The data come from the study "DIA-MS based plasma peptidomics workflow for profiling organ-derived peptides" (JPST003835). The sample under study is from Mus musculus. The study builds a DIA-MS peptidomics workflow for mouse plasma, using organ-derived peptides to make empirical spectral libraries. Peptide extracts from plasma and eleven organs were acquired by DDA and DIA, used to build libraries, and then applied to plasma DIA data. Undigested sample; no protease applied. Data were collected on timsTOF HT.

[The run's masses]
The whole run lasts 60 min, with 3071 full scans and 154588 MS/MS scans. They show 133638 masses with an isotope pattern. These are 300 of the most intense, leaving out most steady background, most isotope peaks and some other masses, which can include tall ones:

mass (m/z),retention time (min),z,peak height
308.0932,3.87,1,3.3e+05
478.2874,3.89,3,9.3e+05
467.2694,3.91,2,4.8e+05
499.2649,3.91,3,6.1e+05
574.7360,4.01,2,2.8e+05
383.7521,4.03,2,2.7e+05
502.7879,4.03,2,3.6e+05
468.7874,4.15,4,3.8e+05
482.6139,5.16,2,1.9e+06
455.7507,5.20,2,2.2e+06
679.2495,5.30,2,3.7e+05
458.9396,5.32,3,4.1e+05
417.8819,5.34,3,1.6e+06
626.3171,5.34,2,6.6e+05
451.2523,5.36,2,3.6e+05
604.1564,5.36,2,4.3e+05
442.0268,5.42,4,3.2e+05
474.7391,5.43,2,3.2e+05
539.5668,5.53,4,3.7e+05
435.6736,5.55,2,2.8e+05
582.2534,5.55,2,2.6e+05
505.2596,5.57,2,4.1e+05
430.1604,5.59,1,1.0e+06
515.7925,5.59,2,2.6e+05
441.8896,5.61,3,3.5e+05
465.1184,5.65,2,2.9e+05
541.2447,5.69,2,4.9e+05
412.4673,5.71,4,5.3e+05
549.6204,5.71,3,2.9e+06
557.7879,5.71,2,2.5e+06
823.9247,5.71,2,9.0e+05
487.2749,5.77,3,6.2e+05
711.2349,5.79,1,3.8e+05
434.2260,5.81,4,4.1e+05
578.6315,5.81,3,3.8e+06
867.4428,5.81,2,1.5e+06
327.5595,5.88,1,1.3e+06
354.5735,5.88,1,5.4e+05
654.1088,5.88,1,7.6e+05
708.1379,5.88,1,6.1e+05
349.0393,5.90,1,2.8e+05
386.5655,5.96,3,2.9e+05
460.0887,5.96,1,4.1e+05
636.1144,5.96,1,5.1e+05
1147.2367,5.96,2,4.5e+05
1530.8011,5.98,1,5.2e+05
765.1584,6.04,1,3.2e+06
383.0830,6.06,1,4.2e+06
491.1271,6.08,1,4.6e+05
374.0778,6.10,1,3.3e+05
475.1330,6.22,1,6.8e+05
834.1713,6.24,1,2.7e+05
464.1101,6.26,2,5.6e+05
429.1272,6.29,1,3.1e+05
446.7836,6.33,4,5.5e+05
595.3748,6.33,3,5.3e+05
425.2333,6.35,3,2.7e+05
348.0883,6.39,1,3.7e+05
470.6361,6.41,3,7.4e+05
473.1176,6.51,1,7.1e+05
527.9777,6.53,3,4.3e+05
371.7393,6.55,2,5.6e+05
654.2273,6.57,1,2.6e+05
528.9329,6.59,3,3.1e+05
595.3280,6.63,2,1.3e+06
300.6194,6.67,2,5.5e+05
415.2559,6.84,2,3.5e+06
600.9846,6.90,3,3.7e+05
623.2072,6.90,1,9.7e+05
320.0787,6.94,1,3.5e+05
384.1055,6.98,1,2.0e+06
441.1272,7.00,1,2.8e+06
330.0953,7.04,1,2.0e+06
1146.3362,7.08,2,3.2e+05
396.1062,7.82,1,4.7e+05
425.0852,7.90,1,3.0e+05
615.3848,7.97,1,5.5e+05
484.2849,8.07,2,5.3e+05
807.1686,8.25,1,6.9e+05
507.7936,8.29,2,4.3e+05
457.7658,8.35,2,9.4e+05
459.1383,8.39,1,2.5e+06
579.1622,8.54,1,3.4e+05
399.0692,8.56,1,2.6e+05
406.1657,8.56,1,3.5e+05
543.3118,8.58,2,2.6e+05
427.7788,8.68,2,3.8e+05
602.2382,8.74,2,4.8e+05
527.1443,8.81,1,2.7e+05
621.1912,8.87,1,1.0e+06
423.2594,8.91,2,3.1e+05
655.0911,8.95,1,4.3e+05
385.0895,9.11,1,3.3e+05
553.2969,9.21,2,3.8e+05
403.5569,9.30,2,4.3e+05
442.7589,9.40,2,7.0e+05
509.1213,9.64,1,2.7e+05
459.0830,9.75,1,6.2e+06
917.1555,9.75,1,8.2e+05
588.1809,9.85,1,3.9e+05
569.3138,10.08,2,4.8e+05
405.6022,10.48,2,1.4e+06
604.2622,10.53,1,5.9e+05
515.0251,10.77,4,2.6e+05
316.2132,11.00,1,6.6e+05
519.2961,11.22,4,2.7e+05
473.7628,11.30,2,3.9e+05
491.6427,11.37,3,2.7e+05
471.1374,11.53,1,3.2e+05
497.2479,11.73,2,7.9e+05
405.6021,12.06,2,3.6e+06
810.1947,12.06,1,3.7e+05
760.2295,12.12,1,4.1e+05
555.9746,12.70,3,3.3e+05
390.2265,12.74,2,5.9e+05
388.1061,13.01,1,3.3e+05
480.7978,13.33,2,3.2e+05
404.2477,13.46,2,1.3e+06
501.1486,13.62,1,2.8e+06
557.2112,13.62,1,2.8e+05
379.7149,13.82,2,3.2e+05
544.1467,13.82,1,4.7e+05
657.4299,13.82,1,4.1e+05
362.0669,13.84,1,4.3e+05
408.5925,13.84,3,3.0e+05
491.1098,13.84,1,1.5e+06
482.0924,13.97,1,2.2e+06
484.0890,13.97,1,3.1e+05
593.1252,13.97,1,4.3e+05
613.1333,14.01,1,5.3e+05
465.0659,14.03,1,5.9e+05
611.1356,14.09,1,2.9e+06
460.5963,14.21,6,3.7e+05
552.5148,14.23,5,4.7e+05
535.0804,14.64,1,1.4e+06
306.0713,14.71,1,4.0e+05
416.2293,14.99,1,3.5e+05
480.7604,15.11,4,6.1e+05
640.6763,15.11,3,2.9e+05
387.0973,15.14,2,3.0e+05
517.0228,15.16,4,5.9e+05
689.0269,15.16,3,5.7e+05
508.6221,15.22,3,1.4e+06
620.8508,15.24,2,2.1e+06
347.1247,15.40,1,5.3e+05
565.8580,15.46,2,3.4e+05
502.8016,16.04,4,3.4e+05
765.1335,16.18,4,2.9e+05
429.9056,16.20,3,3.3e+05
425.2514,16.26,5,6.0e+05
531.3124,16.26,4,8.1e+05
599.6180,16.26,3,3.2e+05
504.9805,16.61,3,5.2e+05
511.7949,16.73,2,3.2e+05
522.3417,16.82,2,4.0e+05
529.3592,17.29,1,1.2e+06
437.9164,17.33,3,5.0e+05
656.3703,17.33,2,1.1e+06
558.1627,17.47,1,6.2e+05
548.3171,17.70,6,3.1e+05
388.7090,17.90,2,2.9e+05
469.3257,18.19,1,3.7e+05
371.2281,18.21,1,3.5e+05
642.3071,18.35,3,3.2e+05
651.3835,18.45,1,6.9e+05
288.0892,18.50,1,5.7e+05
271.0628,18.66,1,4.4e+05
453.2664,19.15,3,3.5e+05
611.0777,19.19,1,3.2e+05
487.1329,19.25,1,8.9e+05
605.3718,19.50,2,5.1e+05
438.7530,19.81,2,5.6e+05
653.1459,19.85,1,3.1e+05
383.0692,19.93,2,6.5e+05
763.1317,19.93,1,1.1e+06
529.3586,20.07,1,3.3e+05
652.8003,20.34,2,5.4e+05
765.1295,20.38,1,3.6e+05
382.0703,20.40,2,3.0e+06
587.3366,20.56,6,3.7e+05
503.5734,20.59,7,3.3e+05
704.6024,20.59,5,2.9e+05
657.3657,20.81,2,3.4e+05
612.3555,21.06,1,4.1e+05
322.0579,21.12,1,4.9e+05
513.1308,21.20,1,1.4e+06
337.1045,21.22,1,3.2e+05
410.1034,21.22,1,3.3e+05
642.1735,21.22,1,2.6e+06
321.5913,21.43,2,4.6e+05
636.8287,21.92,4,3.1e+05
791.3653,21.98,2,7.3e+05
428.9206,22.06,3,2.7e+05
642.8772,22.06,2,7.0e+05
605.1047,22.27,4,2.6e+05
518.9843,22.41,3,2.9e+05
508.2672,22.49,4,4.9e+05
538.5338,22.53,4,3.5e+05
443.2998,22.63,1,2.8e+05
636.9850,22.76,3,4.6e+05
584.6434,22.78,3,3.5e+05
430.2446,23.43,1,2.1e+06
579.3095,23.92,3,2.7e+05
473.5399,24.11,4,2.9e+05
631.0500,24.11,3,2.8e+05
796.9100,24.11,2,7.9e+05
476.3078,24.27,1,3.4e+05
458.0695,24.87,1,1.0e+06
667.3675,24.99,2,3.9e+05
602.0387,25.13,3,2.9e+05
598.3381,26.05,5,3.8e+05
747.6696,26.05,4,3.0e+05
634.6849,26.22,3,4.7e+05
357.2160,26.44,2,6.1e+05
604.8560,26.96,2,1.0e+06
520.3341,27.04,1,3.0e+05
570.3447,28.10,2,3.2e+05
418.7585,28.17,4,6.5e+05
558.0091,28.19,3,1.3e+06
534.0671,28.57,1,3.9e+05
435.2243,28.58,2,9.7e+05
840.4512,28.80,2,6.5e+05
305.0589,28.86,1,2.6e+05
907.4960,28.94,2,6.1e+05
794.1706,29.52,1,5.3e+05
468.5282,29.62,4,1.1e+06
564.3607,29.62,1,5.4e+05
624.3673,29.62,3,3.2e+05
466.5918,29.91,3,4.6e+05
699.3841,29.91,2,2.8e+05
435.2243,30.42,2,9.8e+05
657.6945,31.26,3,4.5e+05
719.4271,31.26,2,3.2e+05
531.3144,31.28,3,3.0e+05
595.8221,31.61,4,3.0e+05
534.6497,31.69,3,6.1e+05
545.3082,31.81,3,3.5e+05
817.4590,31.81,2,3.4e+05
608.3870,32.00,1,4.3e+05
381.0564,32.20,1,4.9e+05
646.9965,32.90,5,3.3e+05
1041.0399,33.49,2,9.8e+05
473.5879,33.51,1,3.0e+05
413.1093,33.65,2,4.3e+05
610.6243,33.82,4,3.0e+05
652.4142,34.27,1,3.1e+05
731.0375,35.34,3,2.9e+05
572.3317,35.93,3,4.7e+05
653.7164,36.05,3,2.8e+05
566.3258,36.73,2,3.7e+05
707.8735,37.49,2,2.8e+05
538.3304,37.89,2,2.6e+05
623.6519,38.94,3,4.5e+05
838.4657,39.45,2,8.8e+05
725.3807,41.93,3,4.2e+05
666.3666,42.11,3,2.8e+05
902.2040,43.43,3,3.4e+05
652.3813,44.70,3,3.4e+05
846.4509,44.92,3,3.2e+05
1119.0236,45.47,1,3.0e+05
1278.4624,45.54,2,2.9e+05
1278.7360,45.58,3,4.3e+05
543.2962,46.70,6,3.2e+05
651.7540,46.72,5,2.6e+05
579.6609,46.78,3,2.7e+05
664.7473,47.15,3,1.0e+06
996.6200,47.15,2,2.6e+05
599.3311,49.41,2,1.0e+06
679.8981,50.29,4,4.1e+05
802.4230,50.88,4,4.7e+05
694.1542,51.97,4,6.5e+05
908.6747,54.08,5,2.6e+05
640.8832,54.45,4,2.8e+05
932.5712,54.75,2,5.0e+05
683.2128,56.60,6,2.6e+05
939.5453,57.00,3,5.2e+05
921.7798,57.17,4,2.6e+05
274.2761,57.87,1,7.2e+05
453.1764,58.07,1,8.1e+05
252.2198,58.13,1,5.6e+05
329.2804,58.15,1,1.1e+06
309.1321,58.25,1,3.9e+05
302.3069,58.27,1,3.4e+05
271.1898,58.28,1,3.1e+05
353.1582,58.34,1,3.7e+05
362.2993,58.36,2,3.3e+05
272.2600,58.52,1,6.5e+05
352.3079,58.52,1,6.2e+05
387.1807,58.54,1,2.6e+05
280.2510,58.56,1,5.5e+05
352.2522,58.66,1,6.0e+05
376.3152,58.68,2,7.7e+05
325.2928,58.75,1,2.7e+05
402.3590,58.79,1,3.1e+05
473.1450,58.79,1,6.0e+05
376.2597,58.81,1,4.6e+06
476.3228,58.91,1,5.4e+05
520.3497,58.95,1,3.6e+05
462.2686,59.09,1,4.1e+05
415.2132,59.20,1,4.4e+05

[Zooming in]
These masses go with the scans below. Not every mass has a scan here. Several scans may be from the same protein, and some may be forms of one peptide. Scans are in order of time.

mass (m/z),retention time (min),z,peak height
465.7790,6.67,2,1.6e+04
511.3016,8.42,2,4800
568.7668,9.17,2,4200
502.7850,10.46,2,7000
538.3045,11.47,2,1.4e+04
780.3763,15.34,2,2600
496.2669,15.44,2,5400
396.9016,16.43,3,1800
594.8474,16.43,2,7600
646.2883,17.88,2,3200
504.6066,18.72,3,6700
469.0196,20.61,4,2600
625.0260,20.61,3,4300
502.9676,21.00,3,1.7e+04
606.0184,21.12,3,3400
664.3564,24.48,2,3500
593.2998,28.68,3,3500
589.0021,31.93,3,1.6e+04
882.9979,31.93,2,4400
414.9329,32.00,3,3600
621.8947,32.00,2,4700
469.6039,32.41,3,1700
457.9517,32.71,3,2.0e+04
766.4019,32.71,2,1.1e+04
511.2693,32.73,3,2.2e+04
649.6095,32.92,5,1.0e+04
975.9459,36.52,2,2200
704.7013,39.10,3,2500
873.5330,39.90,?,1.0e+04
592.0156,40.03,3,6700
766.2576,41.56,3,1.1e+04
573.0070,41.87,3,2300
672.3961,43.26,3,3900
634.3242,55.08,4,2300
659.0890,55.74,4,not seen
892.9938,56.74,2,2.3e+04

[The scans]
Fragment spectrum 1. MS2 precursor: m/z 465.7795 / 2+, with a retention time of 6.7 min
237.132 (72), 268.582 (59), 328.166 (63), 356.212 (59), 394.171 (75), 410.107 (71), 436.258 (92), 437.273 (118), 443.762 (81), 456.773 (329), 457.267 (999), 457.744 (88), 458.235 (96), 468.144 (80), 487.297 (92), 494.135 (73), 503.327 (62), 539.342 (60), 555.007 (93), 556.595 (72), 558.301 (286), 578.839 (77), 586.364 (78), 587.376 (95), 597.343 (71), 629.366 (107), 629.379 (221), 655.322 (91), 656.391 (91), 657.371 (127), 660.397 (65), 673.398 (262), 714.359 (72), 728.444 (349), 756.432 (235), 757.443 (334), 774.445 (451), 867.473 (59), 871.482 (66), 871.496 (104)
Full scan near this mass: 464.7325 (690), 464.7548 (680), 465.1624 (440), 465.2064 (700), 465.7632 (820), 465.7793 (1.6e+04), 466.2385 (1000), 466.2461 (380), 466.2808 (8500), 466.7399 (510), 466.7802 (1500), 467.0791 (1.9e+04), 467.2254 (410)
Identified fragments: 328.17 -> b3-NH3, 456.77 -> precursor-H2O 2+, 457.27 -> precursor-NH3 2+, 487.30 -> y4, 558.30 -> b5, 586.36 -> y5, 657.37 -> b6, 673.40 -> y6, 728.44 -> a7, 756.43 -> b7, 774.45 -> y7
Candidates:
#1 RTSVNVVR (confidence 0.99)

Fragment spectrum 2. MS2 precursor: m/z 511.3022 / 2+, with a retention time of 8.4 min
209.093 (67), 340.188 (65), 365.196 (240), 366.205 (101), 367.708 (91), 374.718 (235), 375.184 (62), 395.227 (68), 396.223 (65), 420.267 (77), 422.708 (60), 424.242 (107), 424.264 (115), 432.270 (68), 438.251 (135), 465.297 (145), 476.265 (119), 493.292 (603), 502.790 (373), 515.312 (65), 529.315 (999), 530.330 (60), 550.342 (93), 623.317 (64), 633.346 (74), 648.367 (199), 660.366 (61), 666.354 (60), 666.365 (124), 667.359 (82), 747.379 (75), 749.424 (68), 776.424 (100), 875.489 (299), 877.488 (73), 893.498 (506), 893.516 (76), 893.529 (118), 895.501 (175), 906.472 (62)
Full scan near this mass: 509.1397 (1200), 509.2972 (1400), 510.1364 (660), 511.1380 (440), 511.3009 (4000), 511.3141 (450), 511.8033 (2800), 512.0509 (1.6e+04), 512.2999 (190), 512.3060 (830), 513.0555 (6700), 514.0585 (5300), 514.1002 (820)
Identified fragments: 365.20 -> internal-NIH, 438.25 -> b7 2+, 465.30 -> a4, 476.27 -> b4-NH3, 493.29 -> b4, 502.79 -> precursor-NH3 2+, 529.32 -> y4, 666.37 -> y5, 776.42 -> b6, 875.49 -> b7, 893.50 -> y7
Candidates:
#1 KNIHPWVK (confidence 0.99)

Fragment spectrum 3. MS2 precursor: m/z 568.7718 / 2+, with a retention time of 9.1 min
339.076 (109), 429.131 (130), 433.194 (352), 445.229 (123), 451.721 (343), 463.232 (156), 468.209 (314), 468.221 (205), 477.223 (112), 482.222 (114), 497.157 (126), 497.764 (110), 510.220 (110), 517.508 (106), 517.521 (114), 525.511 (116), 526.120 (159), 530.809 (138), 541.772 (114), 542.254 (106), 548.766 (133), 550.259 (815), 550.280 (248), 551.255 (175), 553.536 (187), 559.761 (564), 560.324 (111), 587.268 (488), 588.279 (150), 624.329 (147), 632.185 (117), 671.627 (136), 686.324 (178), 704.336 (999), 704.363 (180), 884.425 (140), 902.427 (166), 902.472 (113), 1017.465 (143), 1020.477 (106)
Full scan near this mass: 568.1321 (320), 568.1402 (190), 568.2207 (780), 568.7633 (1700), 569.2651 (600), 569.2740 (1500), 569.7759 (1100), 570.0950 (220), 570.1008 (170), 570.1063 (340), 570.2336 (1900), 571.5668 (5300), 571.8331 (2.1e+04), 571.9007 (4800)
Identified fragments: 433.19 -> y4, 451.72 -> b9 2+, 463.23 -> b4, 468.21 -> internal-PGPTD, 550.26 -> b5, 559.76 -> precursor-H2O 2+, 587.27 -> y6, 686.32 -> b7-H2O, 704.34 -> b7, 884.43 -> b9-H2O, 902.43 -> b9, 1017.47 -> b10
Candidates:
#1 HPEVSPGPTDT (confidence 0.90)

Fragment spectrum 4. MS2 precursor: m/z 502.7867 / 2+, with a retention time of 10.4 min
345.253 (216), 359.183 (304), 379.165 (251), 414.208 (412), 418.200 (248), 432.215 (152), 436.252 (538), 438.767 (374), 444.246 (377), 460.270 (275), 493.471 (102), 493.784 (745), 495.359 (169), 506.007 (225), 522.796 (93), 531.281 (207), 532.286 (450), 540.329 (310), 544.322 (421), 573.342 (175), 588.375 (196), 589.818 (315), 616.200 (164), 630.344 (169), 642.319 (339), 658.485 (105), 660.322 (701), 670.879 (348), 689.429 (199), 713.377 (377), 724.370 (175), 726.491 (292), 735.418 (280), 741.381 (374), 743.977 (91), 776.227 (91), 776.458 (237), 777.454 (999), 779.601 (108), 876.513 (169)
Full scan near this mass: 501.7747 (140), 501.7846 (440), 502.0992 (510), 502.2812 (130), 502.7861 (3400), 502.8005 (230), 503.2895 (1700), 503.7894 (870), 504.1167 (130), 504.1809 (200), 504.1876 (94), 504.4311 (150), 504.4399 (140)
Identified fragments: 345.25 -> y3, 432.22 -> internal-STKD, 444.25 -> b8 2+, 460.27 -> y4, 493.78 -> precursor-H2O 2+, 588.38 -> y5, 642.32 -> b6-H2O, 660.32 -> b6, 689.43 -> y6, 741.38 -> b7-H2O, 776.46 -> y7
Candidates:
#1 EVSTKDVKV (confidence 0.99)

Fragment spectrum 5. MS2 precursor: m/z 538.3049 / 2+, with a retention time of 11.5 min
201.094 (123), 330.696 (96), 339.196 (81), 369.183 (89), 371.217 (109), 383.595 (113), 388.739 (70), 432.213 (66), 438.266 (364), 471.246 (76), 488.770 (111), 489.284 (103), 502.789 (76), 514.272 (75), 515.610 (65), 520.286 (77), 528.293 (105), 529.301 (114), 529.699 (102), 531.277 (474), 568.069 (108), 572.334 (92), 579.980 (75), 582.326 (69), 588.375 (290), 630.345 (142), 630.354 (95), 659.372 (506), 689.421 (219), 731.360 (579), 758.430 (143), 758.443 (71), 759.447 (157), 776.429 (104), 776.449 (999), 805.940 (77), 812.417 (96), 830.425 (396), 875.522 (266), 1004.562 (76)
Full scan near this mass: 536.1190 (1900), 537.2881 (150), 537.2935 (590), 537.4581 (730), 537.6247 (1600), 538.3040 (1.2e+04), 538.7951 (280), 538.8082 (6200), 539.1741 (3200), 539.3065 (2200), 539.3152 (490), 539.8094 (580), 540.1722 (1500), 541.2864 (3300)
Against scan 4, this peptide measures about 71.04 Da heavier. Recurring here: scan 4's y5, y6 and y7. Shifted by that mass: scan 4's b6 to 731.36 (b7 here).
Identified fragments: 369.18 -> b4-H2O, 432.21 -> internal-STKD, 438.27 -> y8 2+, 471.25 -> b9-NH3 2+, 502.79 -> y9 2+, 529.30 -> precursor-H2O 2+, 588.38 -> y5, 689.42 -> y6, 731.36 -> b7, 758.44 -> y7-H2O, 776.45 -> y7, 812.42 -> b8-H2O, 830.43 -> b8, 875.52 -> y8, 1004.56 -> y9
Candidates:
#1 AEVSTKDVKV (confidence 0.99)

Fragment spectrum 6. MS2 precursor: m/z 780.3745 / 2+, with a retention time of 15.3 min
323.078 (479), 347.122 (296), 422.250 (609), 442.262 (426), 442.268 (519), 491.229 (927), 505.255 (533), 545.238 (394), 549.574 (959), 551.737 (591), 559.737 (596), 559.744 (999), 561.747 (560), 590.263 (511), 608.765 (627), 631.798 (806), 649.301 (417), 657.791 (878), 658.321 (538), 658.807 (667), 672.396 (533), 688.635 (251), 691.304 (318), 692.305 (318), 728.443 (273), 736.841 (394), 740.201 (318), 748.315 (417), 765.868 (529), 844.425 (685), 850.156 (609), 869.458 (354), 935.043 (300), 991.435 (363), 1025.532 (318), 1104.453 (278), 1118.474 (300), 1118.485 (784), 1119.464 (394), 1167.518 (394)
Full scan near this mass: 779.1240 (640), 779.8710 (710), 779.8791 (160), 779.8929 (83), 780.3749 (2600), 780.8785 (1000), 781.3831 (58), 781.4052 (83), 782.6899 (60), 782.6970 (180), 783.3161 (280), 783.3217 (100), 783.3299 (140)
Identified fragments: 442.27 -> y4, 559.74 -> b10 2+, 649.30 -> b12-NH3 2+, 691.30 -> b6, 748.32 -> b7, 869.46 -> y8, 1025.53 -> y9, 1118.49 -> b10
Candidates:
#1 MSMANRGQNQPVLN (confidence 0.90)

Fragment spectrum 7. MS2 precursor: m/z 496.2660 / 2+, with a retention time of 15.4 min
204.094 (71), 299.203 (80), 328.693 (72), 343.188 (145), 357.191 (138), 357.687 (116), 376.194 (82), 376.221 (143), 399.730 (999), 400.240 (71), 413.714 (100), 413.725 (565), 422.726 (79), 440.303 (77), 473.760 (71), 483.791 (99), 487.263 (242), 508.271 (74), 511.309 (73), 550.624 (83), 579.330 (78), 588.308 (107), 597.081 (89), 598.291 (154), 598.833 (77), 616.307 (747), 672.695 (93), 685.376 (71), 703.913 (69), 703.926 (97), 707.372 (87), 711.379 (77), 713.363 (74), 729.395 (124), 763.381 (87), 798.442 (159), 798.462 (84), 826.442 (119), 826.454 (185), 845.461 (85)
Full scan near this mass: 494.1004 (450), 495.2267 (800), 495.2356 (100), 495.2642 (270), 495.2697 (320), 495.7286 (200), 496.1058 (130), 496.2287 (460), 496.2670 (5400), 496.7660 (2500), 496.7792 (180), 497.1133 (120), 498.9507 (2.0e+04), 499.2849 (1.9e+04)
Identified fragments: 376.22 -> y3, 413.73 -> b7 2+, 487.26 -> b4, 588.31 -> a5, 598.29 -> b5-H2O, 616.31 -> b5, 713.36 -> b6, 826.44 -> b7
Candidates:
#1 SDRKEPLF (confidence 0.70)

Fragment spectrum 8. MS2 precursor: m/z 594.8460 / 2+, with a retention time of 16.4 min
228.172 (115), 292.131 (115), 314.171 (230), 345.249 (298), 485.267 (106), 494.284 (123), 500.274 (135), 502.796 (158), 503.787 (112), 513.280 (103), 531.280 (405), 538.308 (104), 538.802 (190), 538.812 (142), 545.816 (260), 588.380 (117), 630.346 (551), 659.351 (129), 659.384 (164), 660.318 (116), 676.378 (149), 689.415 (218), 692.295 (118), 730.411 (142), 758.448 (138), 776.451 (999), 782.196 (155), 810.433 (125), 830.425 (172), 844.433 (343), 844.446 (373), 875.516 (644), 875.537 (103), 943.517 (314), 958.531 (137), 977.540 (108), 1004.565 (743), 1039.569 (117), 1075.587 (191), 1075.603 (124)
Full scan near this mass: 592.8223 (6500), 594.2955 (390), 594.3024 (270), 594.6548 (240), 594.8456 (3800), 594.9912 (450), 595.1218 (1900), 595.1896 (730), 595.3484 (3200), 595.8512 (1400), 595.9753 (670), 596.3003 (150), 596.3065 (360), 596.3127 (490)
Against scan 5, the neutral mass is about 113.08 Da heavier. Shared peaks include that scan's y5, y6, y7, y8 and y9. Shifted by that mass: that scan's b7 to 844.45 (b8 here), b8 to 943.52 (b9 here).
Identified fragments: 228.17 -> y2-H2O, 314.17 -> b3, 345.25 -> y3, 500.27 -> b5, 538.31 -> y10 2+, 588.38 -> y5, 689.42 -> y6, 758.45 -> y7-H2O, 776.45 -> y7, 844.45 -> b8, 875.52 -> y8, 943.52 -> b9, 1004.57 -> y9, 1075.60 -> y10
Candidates:
#1 IAEVSTKDVKV (confidence 0.99)

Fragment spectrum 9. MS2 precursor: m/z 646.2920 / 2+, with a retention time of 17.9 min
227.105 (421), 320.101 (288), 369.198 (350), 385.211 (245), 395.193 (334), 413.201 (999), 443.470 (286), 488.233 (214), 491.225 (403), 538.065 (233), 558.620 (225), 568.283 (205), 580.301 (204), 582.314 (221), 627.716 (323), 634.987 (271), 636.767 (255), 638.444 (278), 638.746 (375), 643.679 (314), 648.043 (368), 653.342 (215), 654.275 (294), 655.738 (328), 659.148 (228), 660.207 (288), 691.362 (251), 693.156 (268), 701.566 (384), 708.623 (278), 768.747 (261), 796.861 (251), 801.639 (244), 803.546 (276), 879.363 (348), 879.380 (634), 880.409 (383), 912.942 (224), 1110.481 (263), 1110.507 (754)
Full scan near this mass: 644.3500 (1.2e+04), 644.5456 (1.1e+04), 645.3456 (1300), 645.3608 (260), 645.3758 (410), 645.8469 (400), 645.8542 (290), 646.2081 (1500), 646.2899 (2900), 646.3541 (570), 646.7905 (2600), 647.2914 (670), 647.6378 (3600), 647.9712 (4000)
Identified fragments: 227.11 -> b2, 385.21 -> a4, 395.19 -> b4-H2O, 413.20 -> b4, 879.38 -> y8, 880.41 -> b9, 1110.51 -> b11
Candidates:
#1 PEVSPGPTDTEY (confidence 0.90)

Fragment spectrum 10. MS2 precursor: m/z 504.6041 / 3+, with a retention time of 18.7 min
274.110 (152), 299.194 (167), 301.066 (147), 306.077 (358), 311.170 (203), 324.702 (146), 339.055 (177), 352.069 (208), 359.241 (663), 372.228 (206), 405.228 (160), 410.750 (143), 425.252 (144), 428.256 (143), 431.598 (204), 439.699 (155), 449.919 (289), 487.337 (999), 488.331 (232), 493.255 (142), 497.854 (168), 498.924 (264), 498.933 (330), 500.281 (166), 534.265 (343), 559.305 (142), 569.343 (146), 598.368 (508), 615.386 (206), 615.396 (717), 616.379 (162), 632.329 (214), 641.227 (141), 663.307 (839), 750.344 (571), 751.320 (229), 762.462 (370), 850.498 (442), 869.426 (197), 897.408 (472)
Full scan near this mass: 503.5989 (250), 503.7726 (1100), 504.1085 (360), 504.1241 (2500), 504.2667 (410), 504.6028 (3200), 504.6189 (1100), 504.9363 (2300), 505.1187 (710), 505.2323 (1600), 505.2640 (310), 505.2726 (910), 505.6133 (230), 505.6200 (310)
Identified fragments: 359.24 -> y3, 405.23 -> b3, 425.25 -> y7 2+, 487.34 -> y4, 498.92 -> precursor-NH3 3+, 534.27 -> b4, 598.37 -> y5-NH3, 615.40 -> y5, 663.31 -> b5, 750.34 -> b6, 762.46 -> y6, 897.41 -> b7
Candidates:
#1 RTFEESFQKALR (confidence 0.99)

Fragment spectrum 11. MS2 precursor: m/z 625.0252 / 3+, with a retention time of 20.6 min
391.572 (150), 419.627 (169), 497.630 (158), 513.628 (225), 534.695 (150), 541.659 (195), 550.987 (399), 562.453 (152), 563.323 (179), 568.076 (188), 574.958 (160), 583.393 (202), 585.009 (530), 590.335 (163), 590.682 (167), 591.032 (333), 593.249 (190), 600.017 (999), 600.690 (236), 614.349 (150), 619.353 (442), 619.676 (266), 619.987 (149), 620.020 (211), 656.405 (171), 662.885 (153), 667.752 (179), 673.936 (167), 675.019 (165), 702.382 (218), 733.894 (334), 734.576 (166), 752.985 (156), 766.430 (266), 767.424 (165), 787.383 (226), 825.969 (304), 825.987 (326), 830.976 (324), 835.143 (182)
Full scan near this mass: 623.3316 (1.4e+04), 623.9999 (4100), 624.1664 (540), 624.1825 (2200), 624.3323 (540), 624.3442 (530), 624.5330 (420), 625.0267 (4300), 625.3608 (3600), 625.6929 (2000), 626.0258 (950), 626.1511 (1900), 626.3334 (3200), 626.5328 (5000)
Identified fragments: 583.39 -> b5, 619.35 -> precursor-NH3 3+, 702.38 -> y12 2+, 766.43 -> y13 2+, 825.99 -> b14 2+
Candidates:
#1 NVKKILESDRKEPLFG (confidence 0.90)

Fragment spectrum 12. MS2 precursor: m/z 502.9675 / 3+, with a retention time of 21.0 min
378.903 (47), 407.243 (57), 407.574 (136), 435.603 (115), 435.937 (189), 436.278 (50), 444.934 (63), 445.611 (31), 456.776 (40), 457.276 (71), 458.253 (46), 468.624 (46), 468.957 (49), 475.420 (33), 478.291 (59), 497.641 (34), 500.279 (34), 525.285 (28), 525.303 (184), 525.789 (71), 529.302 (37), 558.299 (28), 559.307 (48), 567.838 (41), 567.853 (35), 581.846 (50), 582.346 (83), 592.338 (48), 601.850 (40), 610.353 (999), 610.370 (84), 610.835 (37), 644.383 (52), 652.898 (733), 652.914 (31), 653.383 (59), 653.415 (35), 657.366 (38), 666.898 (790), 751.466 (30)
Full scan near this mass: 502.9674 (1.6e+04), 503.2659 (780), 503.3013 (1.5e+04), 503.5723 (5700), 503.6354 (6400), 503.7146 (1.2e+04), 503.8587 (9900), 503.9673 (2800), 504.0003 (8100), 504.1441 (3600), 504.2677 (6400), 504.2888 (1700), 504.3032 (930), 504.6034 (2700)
Identified fragments: 456.78 -> b8 2+, 525.30 -> b9 2+, 558.30 -> b5, 581.85 -> b10 2+, 601.85 -> b11-NH3 2+, 610.35 -> b11 2+, 657.37 -> b6, 666.90 -> b12 2+, 751.47 -> y7
Candidates:
#1 RTSVNVVRHLGIVG (confidence 0.99)

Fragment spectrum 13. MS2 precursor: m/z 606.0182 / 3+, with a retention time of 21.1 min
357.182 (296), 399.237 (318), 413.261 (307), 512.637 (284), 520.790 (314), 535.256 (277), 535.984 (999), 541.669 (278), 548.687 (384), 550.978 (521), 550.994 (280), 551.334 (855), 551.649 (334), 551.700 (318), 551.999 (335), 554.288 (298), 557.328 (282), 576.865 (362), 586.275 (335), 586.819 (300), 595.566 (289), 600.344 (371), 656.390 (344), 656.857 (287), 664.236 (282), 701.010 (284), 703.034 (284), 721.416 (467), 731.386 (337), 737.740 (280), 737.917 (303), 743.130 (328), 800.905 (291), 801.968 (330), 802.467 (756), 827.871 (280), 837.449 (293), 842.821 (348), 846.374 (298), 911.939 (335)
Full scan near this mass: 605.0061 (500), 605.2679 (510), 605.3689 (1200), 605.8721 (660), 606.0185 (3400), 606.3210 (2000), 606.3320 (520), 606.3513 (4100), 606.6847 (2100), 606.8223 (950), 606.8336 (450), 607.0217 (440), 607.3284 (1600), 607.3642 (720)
Identified fragments: 413.26 -> b7 2+, 600.34 -> precursor-NH3 3+, 656.39 -> b11 2+, 737.92 -> y12 2+, 801.97 -> y13 2+
Candidates:
#1 NVKKILESDRKEPLF (confidence 0.90)

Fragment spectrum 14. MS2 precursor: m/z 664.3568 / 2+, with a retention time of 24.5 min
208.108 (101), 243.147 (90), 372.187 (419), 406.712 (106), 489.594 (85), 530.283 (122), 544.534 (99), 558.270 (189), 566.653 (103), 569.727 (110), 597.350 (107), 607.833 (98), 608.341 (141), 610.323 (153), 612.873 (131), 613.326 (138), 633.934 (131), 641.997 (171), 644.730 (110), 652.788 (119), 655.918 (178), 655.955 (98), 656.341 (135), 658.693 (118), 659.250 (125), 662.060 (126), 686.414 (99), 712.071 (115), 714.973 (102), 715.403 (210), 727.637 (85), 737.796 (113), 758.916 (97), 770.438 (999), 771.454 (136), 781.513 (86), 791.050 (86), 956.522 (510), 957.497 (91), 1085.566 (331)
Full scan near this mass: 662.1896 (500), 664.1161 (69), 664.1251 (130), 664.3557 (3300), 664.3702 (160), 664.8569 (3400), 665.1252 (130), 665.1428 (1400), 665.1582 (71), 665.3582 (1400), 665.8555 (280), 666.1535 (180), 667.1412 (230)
Identified fragments: 243.15 -> b2, 372.19 -> b3, 558.27 -> b4, 770.44 -> y7, 956.52 -> y8, 1085.57 -> y9
Candidates:
#1 NKEWPANLDLK (confidence 0.90)

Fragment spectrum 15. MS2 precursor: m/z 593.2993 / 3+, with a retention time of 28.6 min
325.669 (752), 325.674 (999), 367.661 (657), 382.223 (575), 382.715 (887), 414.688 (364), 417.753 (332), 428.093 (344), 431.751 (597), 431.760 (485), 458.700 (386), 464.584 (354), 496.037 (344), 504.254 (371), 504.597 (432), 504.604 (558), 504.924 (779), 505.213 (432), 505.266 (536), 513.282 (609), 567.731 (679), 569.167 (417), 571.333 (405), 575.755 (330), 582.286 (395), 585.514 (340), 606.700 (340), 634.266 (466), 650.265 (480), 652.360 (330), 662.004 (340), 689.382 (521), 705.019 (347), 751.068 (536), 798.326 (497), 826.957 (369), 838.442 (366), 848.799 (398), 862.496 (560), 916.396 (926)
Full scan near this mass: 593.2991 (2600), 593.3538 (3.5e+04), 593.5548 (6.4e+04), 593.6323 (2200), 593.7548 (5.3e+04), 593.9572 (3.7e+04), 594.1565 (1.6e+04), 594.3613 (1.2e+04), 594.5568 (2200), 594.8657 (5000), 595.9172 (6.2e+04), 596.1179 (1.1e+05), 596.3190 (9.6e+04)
Identified fragments: 325.67 -> b6 2+, 431.75 -> b8 2+, 458.70 -> y7 2+, 513.28 -> b5, 862.50 -> b8, 916.40 -> y7
Candidates:
#1 RGAEVHLVPWNHDFT (confidence 0.60)

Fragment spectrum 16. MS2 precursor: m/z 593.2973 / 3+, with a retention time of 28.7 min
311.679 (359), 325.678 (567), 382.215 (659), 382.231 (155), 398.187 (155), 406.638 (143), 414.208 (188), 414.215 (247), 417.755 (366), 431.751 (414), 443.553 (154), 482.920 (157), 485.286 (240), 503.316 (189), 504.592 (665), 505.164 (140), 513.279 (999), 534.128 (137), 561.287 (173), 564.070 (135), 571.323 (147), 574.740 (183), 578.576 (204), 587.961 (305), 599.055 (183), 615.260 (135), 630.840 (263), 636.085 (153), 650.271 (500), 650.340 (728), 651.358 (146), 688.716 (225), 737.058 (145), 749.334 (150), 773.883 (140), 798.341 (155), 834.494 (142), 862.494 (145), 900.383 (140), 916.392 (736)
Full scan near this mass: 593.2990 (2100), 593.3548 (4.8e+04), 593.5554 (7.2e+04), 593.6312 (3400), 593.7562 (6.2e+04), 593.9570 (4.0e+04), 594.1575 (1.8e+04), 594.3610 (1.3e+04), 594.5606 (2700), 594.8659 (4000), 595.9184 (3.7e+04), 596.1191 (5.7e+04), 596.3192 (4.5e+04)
Identified fragments: 325.68 -> b6 2+, 382.22 -> b7 2+, 398.19 -> internal-PWN, 414.21 -> b4, 431.75 -> b8 2+, 485.29 -> a5, 513.28 -> b5, 615.26 -> y5-H2O, 650.27 -> internal-PWNHD, 650.34 -> b6, 773.88 -> y13-H2O 2+, 834.49 -> a8, 862.49 -> b8, 916.39 -> y7
Candidates:
#1 RGAEVHLVPWNHDFT (confidence 0.90)

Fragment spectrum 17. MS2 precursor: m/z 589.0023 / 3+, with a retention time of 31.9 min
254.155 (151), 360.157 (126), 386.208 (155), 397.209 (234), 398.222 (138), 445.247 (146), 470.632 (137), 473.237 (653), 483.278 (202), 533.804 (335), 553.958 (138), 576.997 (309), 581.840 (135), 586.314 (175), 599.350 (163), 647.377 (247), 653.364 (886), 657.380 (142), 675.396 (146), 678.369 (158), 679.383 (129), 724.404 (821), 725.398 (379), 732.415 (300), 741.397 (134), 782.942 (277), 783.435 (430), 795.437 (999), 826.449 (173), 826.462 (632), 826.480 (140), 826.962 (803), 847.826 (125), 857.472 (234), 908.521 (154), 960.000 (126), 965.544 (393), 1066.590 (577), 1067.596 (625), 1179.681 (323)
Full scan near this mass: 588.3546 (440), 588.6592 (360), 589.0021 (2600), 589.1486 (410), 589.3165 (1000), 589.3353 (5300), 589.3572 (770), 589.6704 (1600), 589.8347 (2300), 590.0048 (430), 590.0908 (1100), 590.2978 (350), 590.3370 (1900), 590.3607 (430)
Identified fragments: 397.21 -> y3, 398.22 -> y8 2+, 473.24 -> b5, 483.28 -> y10 2+, 533.80 -> y11 2+, 586.31 -> b6, 653.36 -> y6, 724.40 -> y7, 732.42 -> y15 2+, 782.94 -> y16 2+, 783.44 -> b8-NH3, 795.44 -> y8, 826.45 -> y17 2+, 857.47 -> b9, 908.52 -> y9, 965.54 -> y10, 1066.59 -> y11, 1067.60 -> y11 13C, 1179.68 -> y12
Candidates:
#1 ISTGNIITGLAAGAKSYK (confidence 0.99)

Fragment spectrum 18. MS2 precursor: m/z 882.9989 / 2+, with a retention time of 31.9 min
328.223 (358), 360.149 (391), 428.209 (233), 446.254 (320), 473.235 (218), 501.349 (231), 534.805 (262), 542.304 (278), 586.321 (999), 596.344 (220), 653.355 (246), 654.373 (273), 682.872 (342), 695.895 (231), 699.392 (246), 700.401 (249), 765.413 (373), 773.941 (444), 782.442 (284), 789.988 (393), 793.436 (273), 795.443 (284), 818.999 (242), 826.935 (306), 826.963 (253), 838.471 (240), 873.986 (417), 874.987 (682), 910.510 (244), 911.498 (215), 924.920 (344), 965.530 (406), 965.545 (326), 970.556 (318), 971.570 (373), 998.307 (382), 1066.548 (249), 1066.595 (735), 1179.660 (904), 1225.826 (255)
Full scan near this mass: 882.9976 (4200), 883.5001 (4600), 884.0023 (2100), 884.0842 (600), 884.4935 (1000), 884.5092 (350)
The same neutral mass as scan 17, in a different charge state and at about the same time. Recurring here: scan 17's b5, b6, y6, y8, y10, y11 and y12.
Identified fragments: 328.22 -> internal-IIT, 360.15 -> internal-STGN, 446.25 -> y9-NH3 2+, 473.24 -> b5, 586.32 -> b6, 596.34 -> y5, 653.36 -> y6, 699.39 -> b7, 773.94 -> y16-H2O 2+, 782.44 -> b8-H2O, 795.44 -> y8, 873.99 -> precursor-H2O 2+, 965.55 -> y10, 970.56 -> b10, 1066.60 -> y11, 1179.66 -> y12
Candidates:
#1 ISTGNIITGLAAGAKSYK (confidence 0.90)

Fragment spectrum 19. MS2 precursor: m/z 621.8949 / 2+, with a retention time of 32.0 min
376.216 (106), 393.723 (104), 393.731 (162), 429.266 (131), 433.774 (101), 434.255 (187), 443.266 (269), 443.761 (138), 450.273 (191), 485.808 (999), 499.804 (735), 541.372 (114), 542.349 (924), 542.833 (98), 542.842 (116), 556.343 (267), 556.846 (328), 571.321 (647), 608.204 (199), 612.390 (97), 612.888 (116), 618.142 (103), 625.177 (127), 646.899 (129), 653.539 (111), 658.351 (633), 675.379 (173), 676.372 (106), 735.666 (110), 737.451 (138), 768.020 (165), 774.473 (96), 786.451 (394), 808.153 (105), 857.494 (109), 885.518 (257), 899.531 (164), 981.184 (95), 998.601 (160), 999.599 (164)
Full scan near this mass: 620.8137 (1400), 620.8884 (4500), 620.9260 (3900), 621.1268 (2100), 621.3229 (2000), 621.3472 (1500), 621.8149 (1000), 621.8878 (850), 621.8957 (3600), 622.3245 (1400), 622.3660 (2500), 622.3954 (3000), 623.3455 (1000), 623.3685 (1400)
Identified fragments: 393.73 -> b7 2+, 434.26 -> b8-H2O 2+, 443.27 -> b8 2+, 499.80 -> b9 2+, 556.34 -> b10 2+, 556.85 -> b10 2+ 13C, 571.32 -> b5, 612.89 -> precursor-H2O 2+, 658.35 -> b6, 786.45 -> b7, 885.52 -> b8, 998.60 -> b9, 999.60 -> b9 13C
Candidates:
#1 SRVEVSKVLIL (confidence 0.99)

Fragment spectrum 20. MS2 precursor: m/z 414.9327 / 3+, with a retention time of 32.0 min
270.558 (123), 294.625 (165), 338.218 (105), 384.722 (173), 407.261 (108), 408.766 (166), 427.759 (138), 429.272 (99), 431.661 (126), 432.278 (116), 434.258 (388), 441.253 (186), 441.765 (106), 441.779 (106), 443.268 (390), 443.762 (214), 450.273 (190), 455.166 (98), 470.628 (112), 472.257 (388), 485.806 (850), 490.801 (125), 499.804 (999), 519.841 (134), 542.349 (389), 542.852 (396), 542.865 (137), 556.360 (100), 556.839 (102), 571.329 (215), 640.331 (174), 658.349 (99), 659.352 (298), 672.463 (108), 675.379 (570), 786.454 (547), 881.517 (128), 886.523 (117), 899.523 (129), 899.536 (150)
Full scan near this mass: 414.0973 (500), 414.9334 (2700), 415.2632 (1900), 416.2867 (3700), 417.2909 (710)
The same neutral mass as scan 19, in a different charge state and at about the same time. The peaks in common include scan 19's b5, b6, b7, b8 2+ and b9 2+.
Identified fragments: 384.72 -> b7-H2O 2+, 434.26 -> b8-H2O 2+, 441.78 -> y8-H2O 2+, 443.27 -> b8 2+, 472.26 -> b4, 490.80 -> b9-H2O 2+, 499.80 -> b9 2+, 556.36 -> b10 2+, 571.33 -> b5, 640.33 -> b6-H2O, 658.35 -> b6, 672.46 -> y6, 786.45 -> b7
Candidates:
#1 SRVEVSKVLIL (confidence 0.99)

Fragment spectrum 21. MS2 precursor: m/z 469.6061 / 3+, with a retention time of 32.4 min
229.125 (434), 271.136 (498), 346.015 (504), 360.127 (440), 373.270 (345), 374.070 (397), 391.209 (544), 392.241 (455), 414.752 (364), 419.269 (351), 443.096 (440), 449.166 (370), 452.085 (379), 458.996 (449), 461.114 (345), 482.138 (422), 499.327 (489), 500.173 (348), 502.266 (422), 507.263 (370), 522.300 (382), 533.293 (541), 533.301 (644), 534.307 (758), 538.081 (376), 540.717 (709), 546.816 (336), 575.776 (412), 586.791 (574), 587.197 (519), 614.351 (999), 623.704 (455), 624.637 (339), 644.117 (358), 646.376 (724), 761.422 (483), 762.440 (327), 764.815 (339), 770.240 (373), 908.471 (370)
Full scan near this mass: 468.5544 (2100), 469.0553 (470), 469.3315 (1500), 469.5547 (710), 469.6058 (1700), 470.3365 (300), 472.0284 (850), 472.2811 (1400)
Identified fragments: 499.33 -> b5, 533.29 -> y5, 614.35 -> b6, 646.38 -> y6, 761.42 -> b7, 908.47 -> y8
Candidates:
#1 KTLGVDFIDVATK (confidence 0.90)

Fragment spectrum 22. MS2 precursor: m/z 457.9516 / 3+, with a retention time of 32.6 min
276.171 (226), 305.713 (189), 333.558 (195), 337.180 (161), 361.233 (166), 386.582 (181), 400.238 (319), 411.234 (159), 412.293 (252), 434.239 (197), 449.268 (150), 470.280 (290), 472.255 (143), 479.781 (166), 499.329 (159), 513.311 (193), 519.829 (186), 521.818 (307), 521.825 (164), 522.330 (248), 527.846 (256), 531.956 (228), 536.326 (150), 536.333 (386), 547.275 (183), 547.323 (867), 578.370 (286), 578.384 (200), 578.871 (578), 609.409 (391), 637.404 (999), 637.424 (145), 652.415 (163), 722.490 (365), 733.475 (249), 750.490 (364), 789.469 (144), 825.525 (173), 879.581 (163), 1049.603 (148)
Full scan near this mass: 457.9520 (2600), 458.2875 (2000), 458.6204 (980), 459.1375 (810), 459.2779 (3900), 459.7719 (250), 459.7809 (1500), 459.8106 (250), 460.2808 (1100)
Identified fragments: 434.24 -> b4, 470.28 -> b9-H2O 2+, 547.32 -> b5, 825.53 -> y8
Candidates:
#1 TGFKIPQKGILIG (confidence 0.60)

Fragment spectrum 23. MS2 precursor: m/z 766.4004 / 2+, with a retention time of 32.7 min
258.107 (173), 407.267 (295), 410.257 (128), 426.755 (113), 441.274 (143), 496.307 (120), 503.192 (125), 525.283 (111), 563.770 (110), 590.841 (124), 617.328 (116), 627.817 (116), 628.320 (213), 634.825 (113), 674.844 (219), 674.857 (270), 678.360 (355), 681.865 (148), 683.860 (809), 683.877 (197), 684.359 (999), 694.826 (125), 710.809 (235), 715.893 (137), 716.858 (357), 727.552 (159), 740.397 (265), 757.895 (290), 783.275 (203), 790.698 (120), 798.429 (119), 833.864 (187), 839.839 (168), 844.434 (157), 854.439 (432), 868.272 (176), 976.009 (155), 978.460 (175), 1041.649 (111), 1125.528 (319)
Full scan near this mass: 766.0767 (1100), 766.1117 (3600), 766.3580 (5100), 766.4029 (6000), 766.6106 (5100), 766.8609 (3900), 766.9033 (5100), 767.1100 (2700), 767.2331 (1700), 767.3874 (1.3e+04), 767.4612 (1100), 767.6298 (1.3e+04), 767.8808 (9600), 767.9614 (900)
Identified fragments: 258.11 -> internal-EQ, 407.27 -> y3, 674.86 -> b12-H2O 2+, 678.36 -> b6, 683.86 -> b12 2+, 684.36 -> b12 2+ 13C, 716.86 -> y12 2+, 740.40 -> y6, 757.90 -> precursor-NH3 2+, 854.44 -> y7, 978.46 -> b9, 1125.53 -> b10
Candidates:
#1 VAEQLHNEGFKLF (confidence 0.99)

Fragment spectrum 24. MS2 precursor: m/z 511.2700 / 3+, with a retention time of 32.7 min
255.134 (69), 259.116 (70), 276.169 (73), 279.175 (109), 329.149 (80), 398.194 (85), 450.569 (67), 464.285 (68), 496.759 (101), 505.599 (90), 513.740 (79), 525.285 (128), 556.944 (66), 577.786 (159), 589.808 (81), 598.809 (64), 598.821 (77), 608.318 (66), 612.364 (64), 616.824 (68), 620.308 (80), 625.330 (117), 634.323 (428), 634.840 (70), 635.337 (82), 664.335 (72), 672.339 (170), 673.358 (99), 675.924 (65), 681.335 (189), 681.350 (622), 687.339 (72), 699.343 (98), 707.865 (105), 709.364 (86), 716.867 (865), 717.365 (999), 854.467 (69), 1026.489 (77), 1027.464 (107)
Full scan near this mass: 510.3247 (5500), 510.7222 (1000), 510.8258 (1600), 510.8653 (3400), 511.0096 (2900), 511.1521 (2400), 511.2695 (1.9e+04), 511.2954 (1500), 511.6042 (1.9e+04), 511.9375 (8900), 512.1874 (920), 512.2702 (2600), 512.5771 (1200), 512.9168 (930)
Identified fragments: 279.18 -> y2, 505.60 -> precursor-NH3 3+, 608.32 -> y10-NH3 2+, 616.82 -> y10 2+, 672.34 -> y11-H2O 2+, 681.35 -> y11 2+, 707.87 -> y12-H2O 2+, 716.87 -> y12 2+, 717.37 -> y12 2+ 13C
Candidates:
#1 VAEQLHNEGFKLF (confidence 0.90)

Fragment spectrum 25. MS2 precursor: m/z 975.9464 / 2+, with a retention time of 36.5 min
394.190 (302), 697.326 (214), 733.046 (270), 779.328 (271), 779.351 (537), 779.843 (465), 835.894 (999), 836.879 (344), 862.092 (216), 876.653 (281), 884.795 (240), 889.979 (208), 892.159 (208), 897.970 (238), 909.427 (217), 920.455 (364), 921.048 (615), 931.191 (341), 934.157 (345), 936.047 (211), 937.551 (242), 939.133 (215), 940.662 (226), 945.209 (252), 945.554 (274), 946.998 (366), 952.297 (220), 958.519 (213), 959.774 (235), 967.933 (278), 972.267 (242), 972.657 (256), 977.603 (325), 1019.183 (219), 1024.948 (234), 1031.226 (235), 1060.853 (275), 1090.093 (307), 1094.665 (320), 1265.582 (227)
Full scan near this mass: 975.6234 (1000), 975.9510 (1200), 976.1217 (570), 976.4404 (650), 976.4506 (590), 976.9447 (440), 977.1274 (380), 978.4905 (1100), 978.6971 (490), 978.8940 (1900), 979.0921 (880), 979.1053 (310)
Identified fragments: 394.19 -> y3, 697.33 -> b6, 779.35 -> b14 2+, 835.89 -> b15 2+, 909.43 -> b16 2+, 1265.58 -> b12
Candidates:
#1 FHPEVSPGPTDTEYLFD (confidence 0.90)

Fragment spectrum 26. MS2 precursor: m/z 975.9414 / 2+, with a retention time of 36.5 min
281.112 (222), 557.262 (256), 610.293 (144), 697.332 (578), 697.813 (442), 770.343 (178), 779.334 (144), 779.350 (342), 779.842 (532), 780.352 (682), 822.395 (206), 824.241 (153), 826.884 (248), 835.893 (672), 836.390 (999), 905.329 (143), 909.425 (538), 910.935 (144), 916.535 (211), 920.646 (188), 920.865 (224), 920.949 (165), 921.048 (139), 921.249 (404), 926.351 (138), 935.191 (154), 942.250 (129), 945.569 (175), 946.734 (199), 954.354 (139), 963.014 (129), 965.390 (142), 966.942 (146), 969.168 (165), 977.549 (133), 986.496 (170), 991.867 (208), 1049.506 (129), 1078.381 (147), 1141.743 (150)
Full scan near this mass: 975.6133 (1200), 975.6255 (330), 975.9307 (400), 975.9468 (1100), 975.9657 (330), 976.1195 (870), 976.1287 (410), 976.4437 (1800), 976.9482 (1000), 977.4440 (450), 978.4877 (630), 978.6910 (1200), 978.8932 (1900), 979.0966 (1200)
Same precursor as scan 25 and at about the same time. Shared peaks include scan 25's b6, b14 2+, b15 2+ and b16 2+.
Identified fragments: 281.11 -> y2, 557.26 -> y4, 610.29 -> b5, 697.33 -> b6, 697.81 -> b13 2+, 770.34 -> b14-H2O 2+, 779.35 -> b14 2+, 826.88 -> b15-H2O 2+, 835.89 -> b15 2+, 836.39 -> b15 2+ 13C, 909.43 -> b16 2+, 966.94 -> precursor-H2O 2+, 1049.51 -> b10
Candidates:
#1 FHPEVSPGPTDTEYLFD (confidence 0.90)

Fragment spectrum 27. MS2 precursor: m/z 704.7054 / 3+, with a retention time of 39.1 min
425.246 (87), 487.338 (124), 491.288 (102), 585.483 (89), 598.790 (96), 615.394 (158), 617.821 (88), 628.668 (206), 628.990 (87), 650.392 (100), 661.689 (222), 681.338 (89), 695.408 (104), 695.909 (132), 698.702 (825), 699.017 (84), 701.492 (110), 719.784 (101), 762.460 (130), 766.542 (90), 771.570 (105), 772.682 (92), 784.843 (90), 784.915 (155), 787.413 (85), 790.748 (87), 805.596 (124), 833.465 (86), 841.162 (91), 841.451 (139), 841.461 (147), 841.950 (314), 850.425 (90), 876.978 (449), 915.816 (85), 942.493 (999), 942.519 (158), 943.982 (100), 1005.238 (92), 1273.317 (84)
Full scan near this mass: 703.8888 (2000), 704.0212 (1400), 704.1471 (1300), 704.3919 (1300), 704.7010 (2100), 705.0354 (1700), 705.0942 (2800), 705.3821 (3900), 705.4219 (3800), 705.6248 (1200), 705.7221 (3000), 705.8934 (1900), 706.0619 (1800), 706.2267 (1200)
Compared with scan 10, the neutral mass is about 600.30 Da heavier. The peaks in common include that scan's y4, y5, y6 and y7 2+.
Identified fragments: 425.25 -> y7 2+, 487.34 -> y4, 615.39 -> y5, 628.67 -> y16 3+, 661.69 -> y17 3+, 698.70 -> precursor-H2O 3+, 699.02 -> precursor-NH3 3+, 762.46 -> y6, 784.92 -> y13 2+, 841.45 -> y14 2+, 876.98 -> y15 2+, 942.49 -> y16 2+
Candidates:
#1 EVMAIGRTFEESFQKALR (confidence 0.90)

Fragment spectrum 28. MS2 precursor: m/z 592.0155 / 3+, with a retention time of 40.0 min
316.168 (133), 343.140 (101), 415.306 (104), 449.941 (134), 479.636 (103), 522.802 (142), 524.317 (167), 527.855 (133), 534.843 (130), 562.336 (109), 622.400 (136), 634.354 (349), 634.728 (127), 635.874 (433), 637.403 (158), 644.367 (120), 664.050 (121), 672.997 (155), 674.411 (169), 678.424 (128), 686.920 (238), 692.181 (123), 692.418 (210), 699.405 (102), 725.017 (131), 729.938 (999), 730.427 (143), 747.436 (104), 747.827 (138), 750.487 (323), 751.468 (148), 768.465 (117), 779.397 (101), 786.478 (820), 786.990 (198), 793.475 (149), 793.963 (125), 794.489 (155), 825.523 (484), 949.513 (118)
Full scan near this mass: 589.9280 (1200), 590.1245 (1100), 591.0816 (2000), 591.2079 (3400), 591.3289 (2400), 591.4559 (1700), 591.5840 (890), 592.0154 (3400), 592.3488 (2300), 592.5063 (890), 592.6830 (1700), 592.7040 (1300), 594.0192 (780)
Identified fragments: 316.17 -> b3, 524.32 -> internal-PQKGI, 637.40 -> internal-PQKGIL, 729.94 -> y14 2+, 786.48 -> y15 2+, 825.52 -> y8, 949.51 -> b9
Candidates:
#1 AMLSTGFKIPQKGILIG (confidence 0.90)

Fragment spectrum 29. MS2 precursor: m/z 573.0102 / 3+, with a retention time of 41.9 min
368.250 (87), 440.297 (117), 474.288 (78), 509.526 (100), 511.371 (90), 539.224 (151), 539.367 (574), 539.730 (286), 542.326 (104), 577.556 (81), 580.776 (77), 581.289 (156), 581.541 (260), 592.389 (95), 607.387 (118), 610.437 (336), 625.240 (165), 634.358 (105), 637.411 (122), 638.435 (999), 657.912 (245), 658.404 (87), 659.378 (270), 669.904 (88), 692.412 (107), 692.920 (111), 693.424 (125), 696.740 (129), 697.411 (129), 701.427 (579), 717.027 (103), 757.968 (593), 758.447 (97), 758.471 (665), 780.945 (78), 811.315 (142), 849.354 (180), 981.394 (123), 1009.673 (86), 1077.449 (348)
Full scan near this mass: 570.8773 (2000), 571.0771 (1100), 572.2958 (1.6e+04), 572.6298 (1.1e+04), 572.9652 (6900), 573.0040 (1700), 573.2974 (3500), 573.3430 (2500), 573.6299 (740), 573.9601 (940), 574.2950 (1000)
Identified fragments: 607.39 -> y11 2+, 657.91 -> y12 2+, 692.92 -> y13-NH3 2+, 693.42 -> y13-NH3 2+ 13C, 701.43 -> y13 2+, 757.97 -> y14 2+, 758.47 -> y14 2+ 13C, 1009.67 -> y9
Candidates:
#1 AMLSTGFKIPQKGILI (confidence 0.90)
Looks chimeric with: GRLLVVPMDGSHWFT, charge 3, m/z 572.30; its peaks: 440.30 -> b4, 539.37 -> b5, 638.44 -> b6, 849.35 -> y7, 1077.45 -> y9

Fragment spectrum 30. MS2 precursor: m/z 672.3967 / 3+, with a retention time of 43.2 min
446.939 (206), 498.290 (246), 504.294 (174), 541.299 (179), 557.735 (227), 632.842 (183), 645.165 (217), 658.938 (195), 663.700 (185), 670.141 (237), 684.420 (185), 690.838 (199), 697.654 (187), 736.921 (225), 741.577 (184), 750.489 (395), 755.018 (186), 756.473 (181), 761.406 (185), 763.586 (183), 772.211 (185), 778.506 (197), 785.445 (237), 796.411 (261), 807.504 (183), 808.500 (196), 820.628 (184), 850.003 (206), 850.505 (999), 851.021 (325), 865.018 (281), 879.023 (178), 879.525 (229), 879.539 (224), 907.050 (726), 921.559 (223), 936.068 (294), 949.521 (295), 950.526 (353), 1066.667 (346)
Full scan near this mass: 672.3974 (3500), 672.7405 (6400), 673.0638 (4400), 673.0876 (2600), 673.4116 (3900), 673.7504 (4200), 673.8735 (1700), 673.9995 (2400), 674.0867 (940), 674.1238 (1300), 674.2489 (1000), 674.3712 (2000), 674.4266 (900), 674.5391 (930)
Compared with scan 28, the neutral mass is about 241.14 Da heavier. Recurring here: that scan's b9. Moved by the same mass, divided by the ion's charge: that scan's y8 to 1066.67 (y10 here), y14 2+ to 850.51 (y16 2+ here), y15 2+ to 907.05 (y17 2+ here).
Identified fragments: 736.92 -> b14 2+, 756.47 -> y14 2+, 850.00 -> b16 2+, 850.51 -> y16 2+, 907.05 -> y17 2+, 949.52 -> b9, 950.53 -> b9 13C, 1066.67 -> y10
Candidates:
#1 AMLSTGFKIPQKGILIGIQ (confidence 0.90)

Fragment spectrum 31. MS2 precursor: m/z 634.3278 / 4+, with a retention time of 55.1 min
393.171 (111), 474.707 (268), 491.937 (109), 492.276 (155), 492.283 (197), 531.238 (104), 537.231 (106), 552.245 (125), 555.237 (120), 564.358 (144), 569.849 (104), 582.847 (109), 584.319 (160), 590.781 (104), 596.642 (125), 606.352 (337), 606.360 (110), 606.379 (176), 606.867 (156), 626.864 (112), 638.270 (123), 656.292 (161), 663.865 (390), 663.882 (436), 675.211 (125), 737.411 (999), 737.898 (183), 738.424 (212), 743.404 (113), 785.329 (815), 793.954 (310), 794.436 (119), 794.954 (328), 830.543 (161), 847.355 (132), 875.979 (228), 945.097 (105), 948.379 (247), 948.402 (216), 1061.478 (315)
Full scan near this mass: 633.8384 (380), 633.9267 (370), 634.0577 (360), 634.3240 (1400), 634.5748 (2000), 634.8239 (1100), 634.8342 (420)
Identified fragments: 491.94 -> y13 3+, 492.28 -> y13 3+ 13C, 537.23 -> b6-H2O, 555.24 -> b6, 606.36 -> y11 2+, 606.87 -> y11 2+ 13C, 638.27 -> b7-H2O, 656.29 -> b7, 663.88 -> y12 2+, 737.41 -> y13 2+, 785.33 -> b8, 793.95 -> y14 2+, 830.54 -> y8, 948.40 -> b9, 1061.48 -> b10
Candidates:
#1 SPGPTDTEYLFDSFFSLIKKGKG (confidence 0.80)
#2 PSGPTDTEYLFDSFFSLIKKGKG (confidence 0.10)

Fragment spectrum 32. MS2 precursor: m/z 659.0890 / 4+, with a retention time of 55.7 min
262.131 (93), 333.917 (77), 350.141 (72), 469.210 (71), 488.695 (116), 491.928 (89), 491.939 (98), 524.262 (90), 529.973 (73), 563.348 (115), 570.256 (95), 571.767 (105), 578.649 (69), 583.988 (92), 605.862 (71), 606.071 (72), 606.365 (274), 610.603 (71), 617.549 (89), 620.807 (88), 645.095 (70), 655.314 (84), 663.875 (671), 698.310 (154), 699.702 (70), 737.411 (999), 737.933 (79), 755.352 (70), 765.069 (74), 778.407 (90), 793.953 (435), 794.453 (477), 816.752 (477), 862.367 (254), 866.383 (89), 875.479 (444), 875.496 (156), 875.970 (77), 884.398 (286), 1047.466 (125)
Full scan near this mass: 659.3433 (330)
Identified fragments: 469.21 -> internal-SFFS, 491.94 -> y13 3+, 583.99 -> y15 3+, 606.37 -> y11 2+, 663.88 -> y12 2+, 737.41 -> y13 2+, 755.35 -> b8, 765.07 -> y20 3+, 793.95 -> y14 2+, 794.45 -> y14 2+ 13C, 866.38 -> b9-H2O, 875.48 -> y15 2+, 884.40 -> b9, 1047.47 -> b10
Candidates:
#1 VSPGPTDTEYLFDSFFSLIKKGKG (confidence 0.90)

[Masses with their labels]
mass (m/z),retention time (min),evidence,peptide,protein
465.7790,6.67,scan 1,RTSVNVVR,Cps1
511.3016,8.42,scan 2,KNIHPWVK,Cps1
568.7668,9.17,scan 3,HPEVSPGPTDT,Cps1
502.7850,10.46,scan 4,EVSTKDVKV,Cps1
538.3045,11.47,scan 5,AEVSTKDVKV,Cps1
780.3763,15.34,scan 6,MSMANRGQNQPVLN,Cps1
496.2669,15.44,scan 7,SDRKEPLF (uncertain),"Cps1, if the peptide is right"
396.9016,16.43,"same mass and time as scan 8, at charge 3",IAEVSTKDVKV,Cps1
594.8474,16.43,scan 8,IAEVSTKDVKV,Cps1
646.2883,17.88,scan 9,PEVSPGPTDTEY,Cps1
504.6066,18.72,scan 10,RTFEESFQKALR,Cps1
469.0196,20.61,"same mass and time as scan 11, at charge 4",NVKKILESDRKEPLFG,Cps1
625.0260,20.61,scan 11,NVKKILESDRKEPLFG,Cps1
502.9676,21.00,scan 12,RTSVNVVRHLGIVG,Cps1
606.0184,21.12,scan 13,NVKKILESDRKEPLF,Cps1
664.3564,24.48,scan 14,NKEWPANLDLK,Cps1
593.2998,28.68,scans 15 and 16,RGAEVHLVPWNHDFT,Cps1
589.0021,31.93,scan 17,ISTGNIITGLAAGAKSYK,Cps1
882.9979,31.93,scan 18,ISTGNIITGLAAGAKSYK,Cps1
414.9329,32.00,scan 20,SRVEVSKVLIL,Cps1
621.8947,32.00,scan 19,SRVEVSKVLIL,Cps1
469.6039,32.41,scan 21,KTLGVDFIDVATK,Cps1
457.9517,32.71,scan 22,TGFKIPQKGILIG (uncertain),"Cps1, if the peptide is right"
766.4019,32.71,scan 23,VAEQLHNEGFKLF,Cps1
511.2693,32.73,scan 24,VAEQLHNEGFKLF,Cps1
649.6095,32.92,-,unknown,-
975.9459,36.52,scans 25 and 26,FHPEVSPGPTDTEYLFD,Cps1
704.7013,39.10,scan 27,EVMAIGRTFEESFQKALR,Cps1
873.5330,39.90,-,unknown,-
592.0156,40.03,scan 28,AMLSTGFKIPQKGILIG,Cps1
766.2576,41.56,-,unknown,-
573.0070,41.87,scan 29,AMLSTGFKIPQKGILI,Cps1
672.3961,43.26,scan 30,AMLSTGFKIPQKGILIGIQ,Cps1
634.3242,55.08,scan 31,SPGPTDTEYLFDSFFSLIKKGKG (uncertain),"Cps1, if the peptide is right"
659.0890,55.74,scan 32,VSPGPTDTEYLFDSFFSLIKKGKG,Cps1
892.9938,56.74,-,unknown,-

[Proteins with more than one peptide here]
- Scans 1, 2, 3, 4, 5, 6, 8, 9, 10, 11, 12, 13, 14, 16, 17, 18, 19, 20, 21, 23, 24, 25, 26, 27, 28, 29, 30 and 32: 24 peptides of Carbamoyl-phosphate synthase [ammonia], mitochondrial (Cps1, Q8C196). These scans cover residues 201-211, 238-252, 277-324, 376-403, 418-428, 682-695, 797-814, 830-840, 935-942, 1269-1281, 1349-1367 and 1377-1389 of its 1500 residues. Scans 7, 15, 22 and 31 may belong here too.